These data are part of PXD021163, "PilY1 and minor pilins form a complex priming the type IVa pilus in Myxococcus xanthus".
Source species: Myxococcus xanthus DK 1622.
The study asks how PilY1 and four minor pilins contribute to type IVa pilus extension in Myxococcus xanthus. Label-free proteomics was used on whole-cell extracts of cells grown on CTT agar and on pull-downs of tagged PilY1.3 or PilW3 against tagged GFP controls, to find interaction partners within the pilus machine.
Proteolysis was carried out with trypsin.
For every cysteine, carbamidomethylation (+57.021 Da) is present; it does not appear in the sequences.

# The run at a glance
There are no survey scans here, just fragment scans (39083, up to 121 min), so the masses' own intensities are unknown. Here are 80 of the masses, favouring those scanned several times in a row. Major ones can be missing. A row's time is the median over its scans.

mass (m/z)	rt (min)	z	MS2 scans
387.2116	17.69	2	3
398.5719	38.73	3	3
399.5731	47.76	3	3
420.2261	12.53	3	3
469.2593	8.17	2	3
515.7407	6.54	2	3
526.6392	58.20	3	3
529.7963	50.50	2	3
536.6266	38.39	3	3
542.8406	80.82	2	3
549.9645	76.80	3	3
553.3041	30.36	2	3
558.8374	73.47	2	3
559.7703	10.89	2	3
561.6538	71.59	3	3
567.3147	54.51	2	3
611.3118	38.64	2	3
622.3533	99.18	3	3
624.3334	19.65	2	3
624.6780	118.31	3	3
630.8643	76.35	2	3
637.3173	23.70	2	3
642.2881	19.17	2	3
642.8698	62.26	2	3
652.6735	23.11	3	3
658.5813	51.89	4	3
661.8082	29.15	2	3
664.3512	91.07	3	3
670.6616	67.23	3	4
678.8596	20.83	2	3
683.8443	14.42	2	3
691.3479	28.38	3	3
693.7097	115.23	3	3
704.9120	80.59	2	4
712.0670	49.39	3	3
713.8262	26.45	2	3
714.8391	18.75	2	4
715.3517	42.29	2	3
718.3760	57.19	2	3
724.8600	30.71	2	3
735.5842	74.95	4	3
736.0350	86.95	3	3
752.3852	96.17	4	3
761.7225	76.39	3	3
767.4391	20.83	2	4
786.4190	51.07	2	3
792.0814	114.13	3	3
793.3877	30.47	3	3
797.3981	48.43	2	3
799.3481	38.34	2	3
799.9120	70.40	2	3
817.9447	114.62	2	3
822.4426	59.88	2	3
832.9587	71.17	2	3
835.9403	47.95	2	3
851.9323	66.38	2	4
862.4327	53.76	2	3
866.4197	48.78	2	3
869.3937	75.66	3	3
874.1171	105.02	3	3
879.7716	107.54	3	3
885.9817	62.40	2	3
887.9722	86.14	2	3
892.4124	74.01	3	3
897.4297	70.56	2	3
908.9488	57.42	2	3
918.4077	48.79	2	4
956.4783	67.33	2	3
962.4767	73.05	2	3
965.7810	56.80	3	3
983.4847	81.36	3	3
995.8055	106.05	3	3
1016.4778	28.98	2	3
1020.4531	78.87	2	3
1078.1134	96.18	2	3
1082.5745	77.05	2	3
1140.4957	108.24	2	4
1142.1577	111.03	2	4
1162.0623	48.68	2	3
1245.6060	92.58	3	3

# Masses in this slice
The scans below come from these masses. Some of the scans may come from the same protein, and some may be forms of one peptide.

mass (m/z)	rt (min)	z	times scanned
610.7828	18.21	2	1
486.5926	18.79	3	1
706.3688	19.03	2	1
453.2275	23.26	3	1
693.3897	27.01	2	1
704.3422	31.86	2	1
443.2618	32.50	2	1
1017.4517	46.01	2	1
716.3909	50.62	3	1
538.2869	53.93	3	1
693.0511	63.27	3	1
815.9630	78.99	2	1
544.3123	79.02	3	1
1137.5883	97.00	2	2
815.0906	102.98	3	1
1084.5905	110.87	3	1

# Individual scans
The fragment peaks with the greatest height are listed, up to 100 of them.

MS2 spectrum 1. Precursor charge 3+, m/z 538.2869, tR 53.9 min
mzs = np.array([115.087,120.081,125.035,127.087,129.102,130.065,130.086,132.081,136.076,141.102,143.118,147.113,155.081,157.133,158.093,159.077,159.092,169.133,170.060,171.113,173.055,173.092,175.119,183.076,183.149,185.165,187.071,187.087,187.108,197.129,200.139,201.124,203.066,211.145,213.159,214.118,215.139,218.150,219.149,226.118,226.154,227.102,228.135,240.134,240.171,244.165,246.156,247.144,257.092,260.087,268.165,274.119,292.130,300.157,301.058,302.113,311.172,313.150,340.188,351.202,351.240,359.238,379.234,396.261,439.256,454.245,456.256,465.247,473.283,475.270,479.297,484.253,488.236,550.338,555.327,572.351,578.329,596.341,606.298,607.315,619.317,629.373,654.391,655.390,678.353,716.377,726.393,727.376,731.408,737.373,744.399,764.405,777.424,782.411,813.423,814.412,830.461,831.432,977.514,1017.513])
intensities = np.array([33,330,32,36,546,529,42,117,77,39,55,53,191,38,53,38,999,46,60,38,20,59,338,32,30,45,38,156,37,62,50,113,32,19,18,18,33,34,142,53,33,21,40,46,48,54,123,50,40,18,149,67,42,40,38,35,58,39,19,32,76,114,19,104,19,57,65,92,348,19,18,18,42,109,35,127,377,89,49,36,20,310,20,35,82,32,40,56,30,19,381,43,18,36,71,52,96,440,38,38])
Candidates, best first:
1) EAKPGIWSN(deam)GVNLAR [99%]
From: SNF2/helicase domain protein (MXAN_2859, Q1D8F3)
Peak identities: 175.119 is y1; 246.156 is y2; 359.238 is y3; 473.283 is y4; 572.351 is y5; 629.373 is y6; 744.399 is y7; 831.432 is y8; 1017.513 is y9; 596.341 is b6; 158.093 is y1-NH3; 456.256 is y4-NH3; 555.327 is y5-NH3; 727.376 is y7-NH3; 813.423 is y8-H2O; 814.412 is y8-NH3; 183.076 is b2-H2O; 311.172 is b3-H2O; 465.247 is b5-H2O; 578.329 is b6-H2O; 764.405 is b7-H2O; 173.092 is a2; 127.087 is int(PG-CO); 143.118 is int(GI-CO); 155.081 is int(PG); 171.113 is int(GI); 173.055 is int(N(deam)G); 200.139 is int(AK); 203.066 is int(SN(deam)); 214.118 is int(VN); 226.154 is int(KP); 228.135 is int(NL); 260.087 is int(SN(deam)G); 268.165 is int(PGI); 274.119 is int(WS); 396.261 is int(KPGI); 454.245 is int(PGIW); 159.092 is immonium W

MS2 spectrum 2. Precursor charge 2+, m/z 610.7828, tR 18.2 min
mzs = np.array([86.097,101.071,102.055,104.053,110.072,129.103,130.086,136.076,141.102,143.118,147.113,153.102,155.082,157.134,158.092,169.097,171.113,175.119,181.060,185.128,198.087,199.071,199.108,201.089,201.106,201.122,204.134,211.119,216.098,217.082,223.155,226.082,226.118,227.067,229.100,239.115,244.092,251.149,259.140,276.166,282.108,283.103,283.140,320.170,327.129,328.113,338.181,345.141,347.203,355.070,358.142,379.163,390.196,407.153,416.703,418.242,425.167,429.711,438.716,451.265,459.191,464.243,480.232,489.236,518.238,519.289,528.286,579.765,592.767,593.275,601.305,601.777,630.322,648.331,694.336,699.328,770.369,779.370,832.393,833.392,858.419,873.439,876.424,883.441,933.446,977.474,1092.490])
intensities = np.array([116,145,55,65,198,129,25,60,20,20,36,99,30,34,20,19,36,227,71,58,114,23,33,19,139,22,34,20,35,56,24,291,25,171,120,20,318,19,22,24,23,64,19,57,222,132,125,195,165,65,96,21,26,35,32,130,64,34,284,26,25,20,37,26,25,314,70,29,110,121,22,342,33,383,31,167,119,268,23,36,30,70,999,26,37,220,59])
Candidates, best first:
1) QDTPMETAATR [99%]
From: SNF2/helicase domain protein (MXAN_2859, Q1D8F3)
Peak identities: 175.119 is y1; 276.166 is y2; 347.203 is y3; 418.242 is y4; 519.289 is y5; 648.331 is y6; 779.370 is y7; 876.424 is y8; 438.716 is y8++; 977.474 is y9; 489.236 is y9++; 1092.490 is y10; 244.092 is b2; 345.141 is b3; 158.092 is y1-NH3; 259.140 is y2-NH3; 630.322 is y6-H2O; 858.419 is y8-H2O; 429.711 is y8-H2O++; 480.232 is y9-H2O++; 226.082 is b2-H2O; 227.067 is b2-NH3; 327.129 is b3-H2O; 328.113 is b3-NH3; 425.167 is b4-NH3; 101.071 is a1; 216.098 is a2; 601.777 is p-H2O++; 171.113 is int(TP-CO); 199.071 is int(DT-H2O); 199.108 is int(TP); 201.106 is int(PM-CO); 217.082 is int(DT); 229.100 is int(PM); 358.142 is int(PME); 459.191 is int(TPME); 102.055 is immonium E; 104.053 is immonium M
Apparently also in the isolation window: VTHIAPPDADGK [z=2] - 147.113 is y1; 201.122 is b2; 204.134 is y2; 338.181 is b3; 390.196 is y4; 451.265 is b4; 699.328 is y7; 770.369 is y8

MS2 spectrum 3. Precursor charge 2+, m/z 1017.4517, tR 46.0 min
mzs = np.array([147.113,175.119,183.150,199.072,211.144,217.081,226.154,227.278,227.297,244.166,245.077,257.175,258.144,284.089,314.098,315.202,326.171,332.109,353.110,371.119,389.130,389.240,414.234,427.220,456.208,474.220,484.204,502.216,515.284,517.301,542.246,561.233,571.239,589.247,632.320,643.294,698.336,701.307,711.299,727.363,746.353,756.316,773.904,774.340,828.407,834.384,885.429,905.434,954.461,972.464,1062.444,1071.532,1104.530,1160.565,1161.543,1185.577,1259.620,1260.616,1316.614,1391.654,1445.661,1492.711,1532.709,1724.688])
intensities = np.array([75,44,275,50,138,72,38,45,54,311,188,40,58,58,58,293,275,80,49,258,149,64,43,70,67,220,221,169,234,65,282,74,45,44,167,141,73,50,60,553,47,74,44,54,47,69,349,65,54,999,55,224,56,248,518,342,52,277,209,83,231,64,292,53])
Candidates, best first:
1) DESGLSEMNVSGTPDAEAPK [99%]
From: TPR domain protein (MXAN_6595, Q1CY08)
Peak identities: 147.113 is y1; 244.166 is y2; 315.202 is y3; 515.284 is y5; 727.363 is y7; 828.407 is y8; 885.429 is y9; 972.464 is y10; 1071.532 is y11; 1185.577 is y12; 1316.614 is y13; 1445.661 is y14; 245.077 is b2; 332.109 is b3; 389.130 is b4; 502.216 is b5; 589.247 is b6; 1062.444 is b10; 226.154 is y2-H2O; 427.220 is y4-NH3; 954.461 is y10-H2O; 314.098 is b3-H2O; 371.119 is b4-H2O; 484.204 is b5-H2O; 571.239 is b6-H2O; 217.081 is a2; 474.220 is a5; 258.144 is int(SGL)

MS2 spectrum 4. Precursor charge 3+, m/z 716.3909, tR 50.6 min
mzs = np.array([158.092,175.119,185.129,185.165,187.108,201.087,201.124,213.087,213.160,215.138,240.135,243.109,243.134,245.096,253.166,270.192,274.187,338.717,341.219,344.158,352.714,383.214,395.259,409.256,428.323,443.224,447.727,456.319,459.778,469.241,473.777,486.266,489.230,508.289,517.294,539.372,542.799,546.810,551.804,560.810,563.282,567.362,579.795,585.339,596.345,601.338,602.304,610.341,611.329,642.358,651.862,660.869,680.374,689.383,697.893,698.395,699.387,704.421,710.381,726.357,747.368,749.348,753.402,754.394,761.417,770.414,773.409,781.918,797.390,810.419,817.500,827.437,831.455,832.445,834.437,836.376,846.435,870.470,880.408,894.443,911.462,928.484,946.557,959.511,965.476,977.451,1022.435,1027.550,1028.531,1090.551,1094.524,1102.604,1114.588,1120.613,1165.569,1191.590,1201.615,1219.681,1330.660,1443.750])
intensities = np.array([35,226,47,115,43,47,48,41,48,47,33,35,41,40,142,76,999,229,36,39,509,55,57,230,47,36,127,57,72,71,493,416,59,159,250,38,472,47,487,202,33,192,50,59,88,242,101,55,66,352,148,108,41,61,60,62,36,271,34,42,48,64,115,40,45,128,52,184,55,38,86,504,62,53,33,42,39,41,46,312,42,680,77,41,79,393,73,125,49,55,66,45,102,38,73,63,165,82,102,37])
Candidates, best first:
1) LRPSLHLESSVTGQGVPDVR [99%]
From: SNF2/helicase domain protein (MXAN_2859, Q1D8F3)
Peak identities: 175.119 is y1; 274.187 is y2; 486.266 is y4; 585.339 is y5; 642.358 is y6; 770.414 is y7; 827.437 is y8; 928.484 is y9; 1027.550 is y10; 1114.588 is y11; 1201.615 is y12; 1330.660 is y13; 1443.750 is y14; 270.192 is b2; 567.362 is b5; 704.421 is b6; 352.714 is b6++; 817.500 is b7; 409.256 is b7++; 946.557 is b8; 473.777 is b8++; 517.294 is b9++; 1120.613 is b10; 560.810 is b10++; 1219.681 is b11; 610.341 is b11++; 660.869 is b12++; 689.383 is b13++; 753.402 is b14++; 781.918 is b15++; 831.455 is b16++; 158.092 is y1-NH3; 469.241 is y4-NH3; 810.419 is y8-NH3; 911.462 is y9-NH3; 253.166 is b2-NH3; 508.289 is b9-H2O++; 1102.604 is b10-H2O; 551.804 is b10-H2O++; 601.338 is b11-H2O++; 651.862 is b12-H2O++; 680.374 is b13-H2O++; 773.409 is b15-NH3++; 710.381 is p-H2O+++; 187.108 is int(SV); 201.124 is int(SL); 213.087 is int(PD); 215.138 is int(LE-CO); 243.109 is int(GQG); 243.134 is int(LE); 344.158 is int(TGQG)
Apparently also in the isolation window: LVQNTSVQLAEAPADIDAHR [z=3] - 213.160 is b2; 341.219 is b3; 383.214 is y3; 611.329 is y5; 726.357 is y6; 797.390 is y7; 870.470 is b8; 894.443 is y8; 965.476 is y9; 1094.524 is y10

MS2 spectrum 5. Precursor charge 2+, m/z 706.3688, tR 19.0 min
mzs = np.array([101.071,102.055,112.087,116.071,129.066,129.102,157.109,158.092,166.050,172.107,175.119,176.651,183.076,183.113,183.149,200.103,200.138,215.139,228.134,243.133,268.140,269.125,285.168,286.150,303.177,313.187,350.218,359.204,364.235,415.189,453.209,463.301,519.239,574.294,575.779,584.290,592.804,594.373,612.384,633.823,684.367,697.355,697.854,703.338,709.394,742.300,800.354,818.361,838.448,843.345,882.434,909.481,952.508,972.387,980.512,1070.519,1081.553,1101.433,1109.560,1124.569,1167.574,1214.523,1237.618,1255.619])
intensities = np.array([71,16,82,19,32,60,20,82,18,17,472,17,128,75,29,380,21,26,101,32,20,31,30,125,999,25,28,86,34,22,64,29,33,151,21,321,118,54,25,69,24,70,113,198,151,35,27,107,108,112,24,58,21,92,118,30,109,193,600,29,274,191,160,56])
Candidates, best first:
1) GAVPLRDEAAEQR [99%]
From: SNF2/helicase domain protein (MXAN_2859, Q1D8F3)
Peak identities: 175.119 is y1; 303.177 is y2; 574.294 is y5; 703.338 is y6; 818.361 is y7; 592.804 is y10++; 129.066 is b2; 228.134 is b3; 594.373 is b6; 709.394 is b7; 838.448 is b8; 909.481 is b9; 980.512 is b10; 1109.560 is b11; 1237.618 is b12; 157.109 is y1-H2O; 158.092 is y1-NH3; 285.168 is y2-H2O; 286.150 is y2-NH3; 415.189 is y3-NH3; 800.354 is y7-H2O; 1070.519 is y9-NH3; 1167.574 is y10-NH3; 584.290 is y10-NH3++; 633.823 is y11-NH3++; 101.071 is a2; 200.138 is a3; 697.854 is p-NH3++; 102.055 is immonium E; 112.087 is immonium R-NH3
Apparently also in the isolation window: AQIEETSSDYDR [z=2] - 200.103 is b2; 313.187 is b3; 453.209 is y3; 742.300 is y6; 843.345 is y7; 972.387 is y8; 1101.433 is y9; 1214.523 is y10

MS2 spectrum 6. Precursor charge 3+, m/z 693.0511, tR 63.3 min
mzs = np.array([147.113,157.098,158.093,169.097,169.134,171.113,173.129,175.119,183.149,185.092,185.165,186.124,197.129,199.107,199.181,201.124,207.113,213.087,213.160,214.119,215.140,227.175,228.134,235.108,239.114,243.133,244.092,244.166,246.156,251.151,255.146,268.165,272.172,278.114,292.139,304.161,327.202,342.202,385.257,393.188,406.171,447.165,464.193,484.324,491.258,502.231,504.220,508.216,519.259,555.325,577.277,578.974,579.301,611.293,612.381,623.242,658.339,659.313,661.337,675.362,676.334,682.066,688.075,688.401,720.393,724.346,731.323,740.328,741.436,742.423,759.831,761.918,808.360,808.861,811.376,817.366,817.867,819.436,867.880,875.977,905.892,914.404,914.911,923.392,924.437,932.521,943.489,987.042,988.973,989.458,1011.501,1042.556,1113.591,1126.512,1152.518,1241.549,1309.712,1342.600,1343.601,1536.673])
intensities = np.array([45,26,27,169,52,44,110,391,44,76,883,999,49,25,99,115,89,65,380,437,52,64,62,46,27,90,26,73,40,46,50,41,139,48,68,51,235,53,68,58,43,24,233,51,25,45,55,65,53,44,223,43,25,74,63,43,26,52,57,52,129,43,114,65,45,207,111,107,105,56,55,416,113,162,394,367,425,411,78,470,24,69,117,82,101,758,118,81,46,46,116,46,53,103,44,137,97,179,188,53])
Candidates, best first:
1) NVLLDGRPVAVSDEQVLPR [99%]
From: SNF2/helicase domain protein (MXAN_2859, Q1D8F3)
Peak identities: 175.119 is y1; 272.172 is y2; 385.257 is y3; 484.324 is y4; 612.381 is y5; 943.489 is y8; 1042.556 is y9; 1113.591 is y10; 1309.712 is y12; 761.918 is y14++; 819.436 is y15++; 875.977 is y16++; 932.521 is y17++; 214.119 is b2; 327.202 is b3; 158.093 is y1-NH3; 255.146 is y2-NH3; 186.124 is a2; 268.165 is int(PVA)
Apparently also in the isolation window: VLETPGHTDDSLSFLCER [z=3] - 213.160 is b2; 304.161 is y2; 342.202 is b3; 464.193 is y3; 577.277 is y4; 724.346 is y5; 811.376 is y6; 1011.501 is y8; 1152.518 is b11; 1241.549 is y10; 1342.600 is y11; 1536.673 is y13

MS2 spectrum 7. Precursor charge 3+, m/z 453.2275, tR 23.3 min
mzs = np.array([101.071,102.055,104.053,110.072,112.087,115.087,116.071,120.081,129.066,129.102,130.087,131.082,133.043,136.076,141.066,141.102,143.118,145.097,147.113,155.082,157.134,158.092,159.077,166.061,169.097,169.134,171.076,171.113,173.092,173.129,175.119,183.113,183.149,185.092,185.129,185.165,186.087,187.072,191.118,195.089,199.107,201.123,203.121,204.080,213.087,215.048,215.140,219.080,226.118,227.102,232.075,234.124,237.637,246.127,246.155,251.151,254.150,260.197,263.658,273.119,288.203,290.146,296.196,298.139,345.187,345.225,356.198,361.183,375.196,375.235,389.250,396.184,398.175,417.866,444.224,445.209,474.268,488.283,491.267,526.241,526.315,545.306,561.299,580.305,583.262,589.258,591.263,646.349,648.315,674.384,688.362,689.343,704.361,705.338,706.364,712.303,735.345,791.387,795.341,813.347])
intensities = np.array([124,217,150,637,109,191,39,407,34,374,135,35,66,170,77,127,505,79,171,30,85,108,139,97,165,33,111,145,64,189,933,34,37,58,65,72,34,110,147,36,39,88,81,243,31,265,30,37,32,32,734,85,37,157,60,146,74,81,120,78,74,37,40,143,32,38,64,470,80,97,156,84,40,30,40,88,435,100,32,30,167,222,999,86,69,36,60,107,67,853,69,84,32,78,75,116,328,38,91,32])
Candidates, best first:
1) IHGSMGETALADR [90%]
From: TPR domain protein (MXAN_6595, Q1CY08)
Peak identities: 175.119 is y1; 290.146 is y2; 361.183 is y3; 474.268 is y4; 237.637 is y4++; 545.306 is y5; 646.349 is y6; 251.151 is b2; 526.241 is b5; 583.262 is b6; 712.303 is b7; 813.347 is b8; 158.092 is y1-NH3; 273.119 is y2-NH3; 795.341 is b8-H2O; 398.175 is b8-H2O++; 102.055 is immonium E; 104.053 is immonium M; 110.072 is immonium H; 112.087 is immonium R-NH3

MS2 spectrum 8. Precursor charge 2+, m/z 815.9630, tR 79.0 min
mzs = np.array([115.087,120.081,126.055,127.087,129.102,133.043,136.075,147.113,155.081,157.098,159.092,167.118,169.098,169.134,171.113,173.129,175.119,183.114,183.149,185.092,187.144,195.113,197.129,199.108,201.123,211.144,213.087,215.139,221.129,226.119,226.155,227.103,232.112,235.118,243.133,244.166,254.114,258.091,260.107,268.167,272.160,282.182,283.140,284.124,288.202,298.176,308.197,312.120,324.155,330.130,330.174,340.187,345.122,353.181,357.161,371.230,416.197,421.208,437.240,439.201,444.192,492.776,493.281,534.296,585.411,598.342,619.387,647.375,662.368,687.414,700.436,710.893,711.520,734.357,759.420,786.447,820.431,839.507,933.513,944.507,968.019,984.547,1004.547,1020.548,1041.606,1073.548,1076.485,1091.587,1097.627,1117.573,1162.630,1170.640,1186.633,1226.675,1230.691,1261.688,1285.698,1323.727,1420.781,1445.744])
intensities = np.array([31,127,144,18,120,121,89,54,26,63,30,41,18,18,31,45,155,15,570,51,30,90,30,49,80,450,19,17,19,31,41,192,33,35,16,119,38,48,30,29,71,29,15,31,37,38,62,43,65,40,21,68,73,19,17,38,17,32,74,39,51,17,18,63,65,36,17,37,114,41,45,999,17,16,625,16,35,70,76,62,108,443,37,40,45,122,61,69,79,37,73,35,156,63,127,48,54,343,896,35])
Candidates, best first:
1) LPPPELPAELNATLR [99%]
From: SNF2/helicase domain protein (MXAN_2859, Q1D8F3)
Peak identities: 175.119 is y1; 288.202 is y2; 687.414 is y6; 984.547 is y9; 492.776 is y9++; 1097.627 is y10; 1226.675 is y11; 1323.727 is y12; 662.368 is y12++; 1420.781 is y13; 710.893 is y13++; 759.420 is y14++; 211.144 is b2; 308.197 is b3; 534.296 is b5; 647.375 is b6; 944.507 is b9; 183.149 is a2; 167.118 is int(PP-CO); 169.098 is int(PA); 187.144 is int(TL-CO); 195.113 is int(PP); 197.129 is int(TL-H2O); 199.108 is int(PE-CO); 215.139 is int(TL); 227.103 is int(PE); 243.133 is int(EL); 282.182 is int(LPA); 324.155 is int(PPE); 340.187 is int(PEL); 421.208 is int(PPPE); 437.240 is int(PPEL); 493.281 is y9++ isotope

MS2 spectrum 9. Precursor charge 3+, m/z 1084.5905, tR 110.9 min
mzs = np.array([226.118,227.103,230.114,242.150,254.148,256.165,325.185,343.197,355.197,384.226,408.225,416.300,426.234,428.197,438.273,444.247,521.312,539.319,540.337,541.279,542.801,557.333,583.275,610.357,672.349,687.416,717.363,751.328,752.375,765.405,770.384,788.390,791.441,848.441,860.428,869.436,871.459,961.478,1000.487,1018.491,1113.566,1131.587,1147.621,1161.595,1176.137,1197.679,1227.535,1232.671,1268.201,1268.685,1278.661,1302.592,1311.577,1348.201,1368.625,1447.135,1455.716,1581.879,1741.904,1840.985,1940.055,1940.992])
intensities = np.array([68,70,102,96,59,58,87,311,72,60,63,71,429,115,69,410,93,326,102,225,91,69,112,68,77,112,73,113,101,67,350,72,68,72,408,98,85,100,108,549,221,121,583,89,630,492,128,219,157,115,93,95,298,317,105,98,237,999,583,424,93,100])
Candidates, best first:
1) TLQTICALGPGSLVVCPTSVLPNWAAELKR [90%]
From: SNF2/helicase domain protein (MXAN_2859, Q1D8F3)
Peak identities: 416.300 is y3; 687.416 is y6; 542.801 is y9++; 1197.679 is y10; 1581.879 is y14; 791.441 is y14++; 1741.904 is y15; 871.459 is y15++; 1840.985 is y16; 1940.055 is y17; 1147.621 is y21++; 1176.137 is y22++; 1232.671 is y23++; 1268.201 is y24++; 1348.201 is y25++; 343.197 is b3; 444.247 is b4; 557.333 is b5; 717.363 is b6; 788.390 is b7; 325.185 is b3-H2O; 426.234 is b4-H2O; 539.319 is b5-H2O; 770.384 is b7-H2O; 230.114 is int(QT); 242.150 is int(LQ); 355.197 is int(PGSL)

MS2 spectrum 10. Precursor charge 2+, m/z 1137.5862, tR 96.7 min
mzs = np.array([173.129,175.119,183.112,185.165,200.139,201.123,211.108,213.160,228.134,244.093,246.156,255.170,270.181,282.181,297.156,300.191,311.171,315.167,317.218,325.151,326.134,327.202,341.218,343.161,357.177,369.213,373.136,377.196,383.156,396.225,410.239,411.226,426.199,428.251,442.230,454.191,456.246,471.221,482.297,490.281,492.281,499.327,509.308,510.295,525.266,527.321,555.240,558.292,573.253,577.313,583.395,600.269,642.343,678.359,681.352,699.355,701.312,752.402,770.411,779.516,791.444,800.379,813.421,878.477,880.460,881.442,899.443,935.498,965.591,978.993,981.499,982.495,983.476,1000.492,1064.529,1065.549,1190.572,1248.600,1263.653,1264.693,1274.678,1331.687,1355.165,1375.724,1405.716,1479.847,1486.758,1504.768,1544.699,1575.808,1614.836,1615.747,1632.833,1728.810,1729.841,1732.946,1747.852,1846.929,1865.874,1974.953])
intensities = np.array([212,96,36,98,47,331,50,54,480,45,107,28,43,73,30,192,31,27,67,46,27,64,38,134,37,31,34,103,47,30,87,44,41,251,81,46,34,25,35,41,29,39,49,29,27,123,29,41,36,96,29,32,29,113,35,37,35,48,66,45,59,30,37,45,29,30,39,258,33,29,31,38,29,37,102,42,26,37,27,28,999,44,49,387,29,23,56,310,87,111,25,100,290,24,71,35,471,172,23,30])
Candidates, best first:
1) SIVQVDGAETPLEGSLTSLMAR [99%]
From: SNF2/helicase domain protein (MXAN_2859, Q1D8F3)
Peak identities: 175.119 is y1; 246.156 is y2; 377.196 is y3; 490.281 is y4; 577.313 is y5; 678.359 is y6; 791.444 is y7; 878.477 is y8; 935.498 is y9; 1064.529 is y10; 1274.678 is y12; 1375.724 is y13; 1504.768 is y14; 1575.808 is y15; 1632.833 is y16; 1747.852 is y17; 1846.929 is y18; 201.123 is b2; 300.191 is b3; 428.251 is b4; 527.321 is b5; 642.343 is b6; 770.411 is b8; 899.443 is b9; 1000.492 is b10; 1486.758 is y14-H2O; 1614.836 is y16-H2O; 1729.841 is y17-H2O; 978.993 is y19-H2O++; 183.112 is b2-H2O; 282.181 is b3-H2O; 410.239 is b4-H2O; 411.226 is b4-NH3; 509.308 is b5-H2O; 510.295 is b5-NH3; 681.352 is b7-H2O; 752.402 is b8-H2O; 881.442 is b9-H2O; 982.495 is b10-H2O; 983.476 is b10-NH3; 173.129 is a2; 499.327 is a5; 185.165 is int(IV-CO); 200.139 is int(VQ-CO); 213.160 is int(IV); 228.134 is int(VQ); 244.093 is int(DGA); 327.202 is int(VQV); 341.218 is int(IVQ); 343.161 is int(QVD); 373.136 is int(DGAE); 442.230 is int(VQVD)

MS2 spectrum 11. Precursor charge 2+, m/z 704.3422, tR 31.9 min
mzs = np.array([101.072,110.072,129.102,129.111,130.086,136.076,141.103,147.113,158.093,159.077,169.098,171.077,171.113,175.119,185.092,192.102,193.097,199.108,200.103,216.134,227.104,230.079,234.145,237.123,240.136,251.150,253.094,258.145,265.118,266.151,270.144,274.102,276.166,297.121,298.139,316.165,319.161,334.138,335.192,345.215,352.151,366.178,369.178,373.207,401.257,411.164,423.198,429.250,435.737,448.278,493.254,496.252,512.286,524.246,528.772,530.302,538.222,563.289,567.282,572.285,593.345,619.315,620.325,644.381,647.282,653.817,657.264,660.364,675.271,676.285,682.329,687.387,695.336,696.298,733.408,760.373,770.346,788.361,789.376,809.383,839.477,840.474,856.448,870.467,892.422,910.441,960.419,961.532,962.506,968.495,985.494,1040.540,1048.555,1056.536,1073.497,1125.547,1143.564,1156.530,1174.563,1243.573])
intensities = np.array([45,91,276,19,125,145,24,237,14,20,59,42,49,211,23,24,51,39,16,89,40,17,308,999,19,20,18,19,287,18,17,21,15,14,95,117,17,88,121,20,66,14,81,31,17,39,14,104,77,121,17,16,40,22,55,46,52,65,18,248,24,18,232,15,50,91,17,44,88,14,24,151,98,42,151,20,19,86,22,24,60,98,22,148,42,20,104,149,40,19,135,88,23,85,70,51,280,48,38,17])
Candidates, best first:
1) TYSADHLGDLTSK [99%]
From: SNF2/helicase domain protein (MXAN_2859, Q1D8F3)
Peak identities: 147.113 is y1; 234.145 is y2; 335.192 is y3; 448.278 is y4; 620.325 is y6; 733.408 is y7; 870.467 is y8; 435.737 is y8++; 985.494 is y9; 493.254 is y9++; 1056.536 is y10; 528.772 is y10++; 1143.564 is y11; 572.285 is y11++; 653.817 is y12++; 265.118 is b2; 352.151 is b3; 538.222 is b5; 675.271 is b6; 788.361 is b7; 423.198 is b8++; 960.419 is b9; 1073.497 is b10; 129.102 is y1-H2O; 130.086 is y1-NH3; 216.134 is y2-H2O; 1125.547 is y11-H2O; 563.289 is y11-H2O++; 334.138 is b3-H2O; 657.264 is b6-H2O; 770.346 is b7-H2O; 1156.530 is b11-H2O; 1243.573 is b12-H2O; 237.123 is a2; 647.282 is a6; 695.336 is p-H2O++; 159.077 is int(SA); 171.113 is int(LG); 251.150 is int(HL); 253.094 is int(DH); 274.102 is int(SAD); 366.178 is int(DHL); 411.164 is int(SADH); 110.072 is immonium H; 136.076 is immonium Y

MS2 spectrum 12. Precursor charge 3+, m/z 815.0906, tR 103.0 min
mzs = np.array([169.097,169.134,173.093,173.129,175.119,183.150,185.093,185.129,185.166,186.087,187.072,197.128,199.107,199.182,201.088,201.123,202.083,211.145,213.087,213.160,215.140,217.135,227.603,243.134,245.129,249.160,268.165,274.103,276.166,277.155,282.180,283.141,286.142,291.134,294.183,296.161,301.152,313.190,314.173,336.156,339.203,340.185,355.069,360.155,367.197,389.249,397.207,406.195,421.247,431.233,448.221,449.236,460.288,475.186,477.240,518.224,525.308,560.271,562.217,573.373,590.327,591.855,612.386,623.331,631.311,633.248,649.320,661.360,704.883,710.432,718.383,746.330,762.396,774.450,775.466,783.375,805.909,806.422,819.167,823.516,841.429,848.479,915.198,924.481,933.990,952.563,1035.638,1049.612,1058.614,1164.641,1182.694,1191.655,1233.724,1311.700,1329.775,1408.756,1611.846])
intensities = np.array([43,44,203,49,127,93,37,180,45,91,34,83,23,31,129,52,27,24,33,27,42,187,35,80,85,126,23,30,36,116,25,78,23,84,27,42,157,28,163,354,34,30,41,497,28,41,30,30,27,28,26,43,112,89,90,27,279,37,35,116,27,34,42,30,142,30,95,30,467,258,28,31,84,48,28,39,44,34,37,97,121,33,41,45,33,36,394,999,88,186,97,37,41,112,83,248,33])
Candidates, best first:
1) TAYLEALASDPFDPEIHLALTR [99%]
From: TPR domain protein (MXAN_6595, Q1CY08)
Peak identities: 175.119 is y1; 276.166 is y2; 389.249 is y3; 460.288 is y4; 573.373 is y5; 710.432 is y6; 823.516 is y7; 952.563 is y8; 1049.612 is y9; 525.308 is y9++; 1164.641 is y10; 1311.700 is y11; 1408.756 is y12; 704.883 is y12++; 805.909 is y14++; 841.429 is y15++; 173.093 is b2; 336.156 is b3; 449.236 is b4; 649.320 is b6; 762.396 is b7; 924.481 is y17-H2O++; 431.233 is b4-H2O; 560.271 is b5-H2O; 631.311 is b6-H2O; 421.247 is a4; 185.093 is int(DP-CO); 185.129 is int(AL); 197.128 is int(LT-H2O); 201.088 is int(EA); 213.087 is int(DP); 215.140 is int(LT); 217.135 is int(PF-CO); 243.134 is int(LE); 245.129 is int(PF); 249.160 is int(YL-CO); 274.103 is int(ASD); 277.155 is int(YL); 296.161 is int(LEA-H2O); 314.173 is int(LEA); 340.185 is int(PEI); 360.155 is int(DPF); 406.195 is int(YLE); 475.186 is int(DPFD); 590.327 is int(PEIHL)

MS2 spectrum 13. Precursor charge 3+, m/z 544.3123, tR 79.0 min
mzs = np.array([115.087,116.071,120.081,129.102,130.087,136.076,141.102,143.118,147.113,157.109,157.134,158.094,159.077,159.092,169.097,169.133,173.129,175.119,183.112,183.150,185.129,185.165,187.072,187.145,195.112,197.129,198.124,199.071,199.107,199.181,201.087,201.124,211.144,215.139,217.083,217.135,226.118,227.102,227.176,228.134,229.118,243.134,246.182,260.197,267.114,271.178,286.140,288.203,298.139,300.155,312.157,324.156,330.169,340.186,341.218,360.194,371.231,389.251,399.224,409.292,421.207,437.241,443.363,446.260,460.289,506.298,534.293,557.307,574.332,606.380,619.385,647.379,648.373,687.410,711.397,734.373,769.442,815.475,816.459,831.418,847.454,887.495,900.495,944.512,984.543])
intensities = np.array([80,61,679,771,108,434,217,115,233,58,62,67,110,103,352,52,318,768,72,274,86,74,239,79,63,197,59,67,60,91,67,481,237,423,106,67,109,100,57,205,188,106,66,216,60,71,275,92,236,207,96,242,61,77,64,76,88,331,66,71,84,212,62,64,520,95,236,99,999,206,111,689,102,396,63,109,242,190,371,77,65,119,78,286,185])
Same neutral mass as scan 8, in a different charge state and at about the same time. The peaks in common include that scan's b2, b5, b6, b9, y1, y2, y6 and y9.
Candidates, best first:
1) LPPPELPAELNATLR [99%]
From: SNF2/helicase domain protein (MXAN_2859, Q1D8F3)
Peak identities: 175.119 is y1; 288.203 is y2; 389.251 is y3; 460.289 is y4; 574.332 is y5; 687.410 is y6; 816.459 is y7; 887.495 is y8; 984.543 is y9; 211.144 is b2; 534.293 is b5; 647.379 is b6; 815.475 is b8; 944.512 is b9; 157.109 is y1-H2O; 158.094 is y1-NH3; 271.178 is y2-NH3; 557.307 is y5-NH3; 183.150 is a2; 506.298 is a5; 619.385 is a6; 298.139 is int(PAE); 324.156 is int(PPE); 340.186 is int(PEL); 421.207 is int(PPPE); 437.241 is int(PPEL)

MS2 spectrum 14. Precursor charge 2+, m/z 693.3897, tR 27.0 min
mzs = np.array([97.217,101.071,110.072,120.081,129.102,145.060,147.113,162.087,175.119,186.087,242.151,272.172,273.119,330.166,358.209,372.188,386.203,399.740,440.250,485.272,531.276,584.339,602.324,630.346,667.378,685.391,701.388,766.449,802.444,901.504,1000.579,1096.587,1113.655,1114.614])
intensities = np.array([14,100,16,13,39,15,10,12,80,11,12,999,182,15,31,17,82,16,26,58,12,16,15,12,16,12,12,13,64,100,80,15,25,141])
Candidates, best first:
1) SGQIVVTVSKDPR [99%]
From: SNF2/helicase domain protein (MXAN_2859, Q1D8F3)
Peak identities: 175.119 is y1; 272.172 is y2; 602.324 is y5; 701.388 is y6; 802.444 is y7; 901.504 is y8; 1000.579 is y9; 1113.655 is y10; 145.060 is b2; 273.119 is b3; 386.203 is b4; 485.272 is b5; 584.339 is b6; 685.391 is b7; 1114.614 is b11; 667.378 is b7-H2O; 766.449 is b8-H2O; 358.209 is a4; 186.087 is int(GQ); 242.151 is int(QI); 101.071 is immonium Q

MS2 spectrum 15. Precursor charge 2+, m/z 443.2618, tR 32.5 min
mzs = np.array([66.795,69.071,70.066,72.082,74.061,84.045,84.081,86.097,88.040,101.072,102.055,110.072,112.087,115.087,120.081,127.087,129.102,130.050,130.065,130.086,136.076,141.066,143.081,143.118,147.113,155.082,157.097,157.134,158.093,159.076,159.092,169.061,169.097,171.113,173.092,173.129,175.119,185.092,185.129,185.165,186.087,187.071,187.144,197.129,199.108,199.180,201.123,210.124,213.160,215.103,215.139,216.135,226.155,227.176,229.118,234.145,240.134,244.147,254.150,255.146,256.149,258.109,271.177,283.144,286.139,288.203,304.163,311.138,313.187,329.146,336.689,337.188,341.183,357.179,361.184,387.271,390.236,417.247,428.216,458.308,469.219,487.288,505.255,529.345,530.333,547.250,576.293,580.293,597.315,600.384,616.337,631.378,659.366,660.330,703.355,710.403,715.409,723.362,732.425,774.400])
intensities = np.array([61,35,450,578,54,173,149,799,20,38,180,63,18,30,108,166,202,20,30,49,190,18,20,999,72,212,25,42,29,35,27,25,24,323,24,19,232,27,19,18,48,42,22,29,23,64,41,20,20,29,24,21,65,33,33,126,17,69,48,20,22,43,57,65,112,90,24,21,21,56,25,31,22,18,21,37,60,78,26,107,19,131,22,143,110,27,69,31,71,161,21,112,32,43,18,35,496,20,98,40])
Candidates, best first:
1) AVDAAAVIR [99%]
From: SNF2/helicase domain protein (MXAN_2859, Q1D8F3)
Peak identities: 175.119 is y1; 288.203 is y2; 387.271 is y3; 458.308 is y4; 529.345 is y5; 600.384 is y6; 715.409 is y7; 171.113 is b2; 286.139 is b3; 357.179 is b4; 428.216 is b5; 158.093 is y1-NH3; 271.177 is y2-NH3; 143.118 is a2; 115.087 is int(AA-CO); 143.081 is int(AA); 159.076 is int(DA-CO); 185.165 is int(VI-CO); 187.071 is int(DA); 213.160 is int(VI); 215.103 is int(VD); 258.109 is int(DAA); 313.187 is int(AAAV); 329.146 is int(DAAA); 72.082 is immonium V; 86.097 is immonium L/I; 88.040 is immonium D; 112.087 is immonium R-NH3

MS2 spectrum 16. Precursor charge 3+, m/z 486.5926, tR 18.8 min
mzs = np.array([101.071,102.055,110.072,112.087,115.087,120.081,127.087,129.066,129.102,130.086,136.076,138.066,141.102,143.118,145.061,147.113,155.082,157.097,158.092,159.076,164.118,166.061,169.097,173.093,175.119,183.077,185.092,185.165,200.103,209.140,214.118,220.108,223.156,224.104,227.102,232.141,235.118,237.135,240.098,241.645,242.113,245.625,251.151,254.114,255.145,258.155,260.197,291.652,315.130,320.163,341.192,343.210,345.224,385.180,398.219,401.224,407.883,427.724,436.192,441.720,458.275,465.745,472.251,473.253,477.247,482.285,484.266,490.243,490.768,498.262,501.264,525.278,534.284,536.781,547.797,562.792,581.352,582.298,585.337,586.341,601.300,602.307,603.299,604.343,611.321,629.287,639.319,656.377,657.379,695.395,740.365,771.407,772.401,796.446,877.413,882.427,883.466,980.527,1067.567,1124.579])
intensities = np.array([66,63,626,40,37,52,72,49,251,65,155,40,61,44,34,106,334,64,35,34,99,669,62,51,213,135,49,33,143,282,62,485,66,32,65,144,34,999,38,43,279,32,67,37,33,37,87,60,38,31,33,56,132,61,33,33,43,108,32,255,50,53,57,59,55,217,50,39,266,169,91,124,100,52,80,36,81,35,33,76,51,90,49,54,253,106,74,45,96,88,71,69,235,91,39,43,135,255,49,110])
Candidates, best first:
1) VHPGSPSTNVHLGR [99%]
From: TPR domain protein (MXAN_6595, Q1CY08)
Peak identities: 175.119 is y1; 232.141 is y2; 345.224 is y3; 482.285 is y4; 241.645 is y4++; 581.352 is y5; 695.395 is y6; 796.446 is y7; 883.466 is y8; 980.527 is y9; 490.768 is y9++; 1067.567 is y10; 534.284 is y10++; 1124.579 is y11; 562.792 is y11++; 611.321 is y12++; 407.883 is y12+++; 237.135 is b2; 877.413 is b9; 158.092 is y1-NH3; 525.278 is y10-H2O++; 209.140 is a2; 224.104 is int(PGS-H2O); 242.113 is int(PGS); 110.072 is immonium H; 112.087 is immonium R-NH3
Apparently also in the isolation window: ATHHHQGLIVITGPSGHGK [z=4] - 147.113 is y1; 173.093 is b2; 341.192 is y3; 582.298 is y6; 639.319 is y7; 740.365 is y8; 882.427 is b8

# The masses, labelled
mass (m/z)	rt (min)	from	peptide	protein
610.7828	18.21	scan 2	QDTPMETAATR	SNF2/helicase domain protein (Q1D8F3)
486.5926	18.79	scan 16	VHPGSPSTNVHLGR	TPR domain protein (Q1CY08)
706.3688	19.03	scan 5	GAVPLRDEAAEQR	SNF2/helicase domain protein (Q1D8F3)
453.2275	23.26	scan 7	IHGSMGETALADR	TPR domain protein (Q1CY08)
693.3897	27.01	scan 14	SGQIVVTVSKDPR	SNF2/helicase domain protein (Q1D8F3)
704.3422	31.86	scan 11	TYSADHLGDLTSK	SNF2/helicase domain protein (Q1D8F3)
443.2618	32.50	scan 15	AVDAAAVIR	SNF2/helicase domain protein (Q1D8F3)
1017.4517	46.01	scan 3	DESGLSEMNVSGTPDAEAPK	TPR domain protein (Q1CY08)
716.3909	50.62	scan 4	LRPSLHLESSVTGQGVPDVR	SNF2/helicase domain protein (Q1D8F3)
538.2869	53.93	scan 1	EAKPGIWSN(deam)GVNLAR	SNF2/helicase domain protein (Q1D8F3)
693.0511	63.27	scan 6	NVLLDGRPVAVSDEQVLPR	SNF2/helicase domain protein (Q1D8F3)
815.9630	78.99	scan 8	LPPPELPAELNATLR	SNF2/helicase domain protein (Q1D8F3)
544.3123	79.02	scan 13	LPPPELPAELNATLR	SNF2/helicase domain protein (Q1D8F3)
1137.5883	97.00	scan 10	SIVQVDGAETPLEGSLTSLMAR	SNF2/helicase domain protein (Q1D8F3)
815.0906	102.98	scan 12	TAYLEALASDPFDPEIHLALTR	TPR domain protein (Q1CY08)
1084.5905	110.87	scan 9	TLQTICALGPGSLVVCPTSVLPNWAAELKR	SNF2/helicase domain protein (Q1D8F3)

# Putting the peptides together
- Scans 1, 2, 4, 5, 6, 8, 9, 10, 11, 13, 14 and 15: 11 peptides of SNF2/helicase domain protein (MXAN_2859, Q1D8F3). These scans cover residues 33-47, 112-122, 142-163, 209-227, 234-246, 283-295, 361-373, 425-444, 460-468, 548-562 and 593-622 of its 1002 residues.
- Scans 3, 7, 12 and 16: 4 peptides of TPR domain protein (MXAN_6595, Q1CY08). These scans cover residues 477-490, 503-537 and 563-582 of its 593 residues.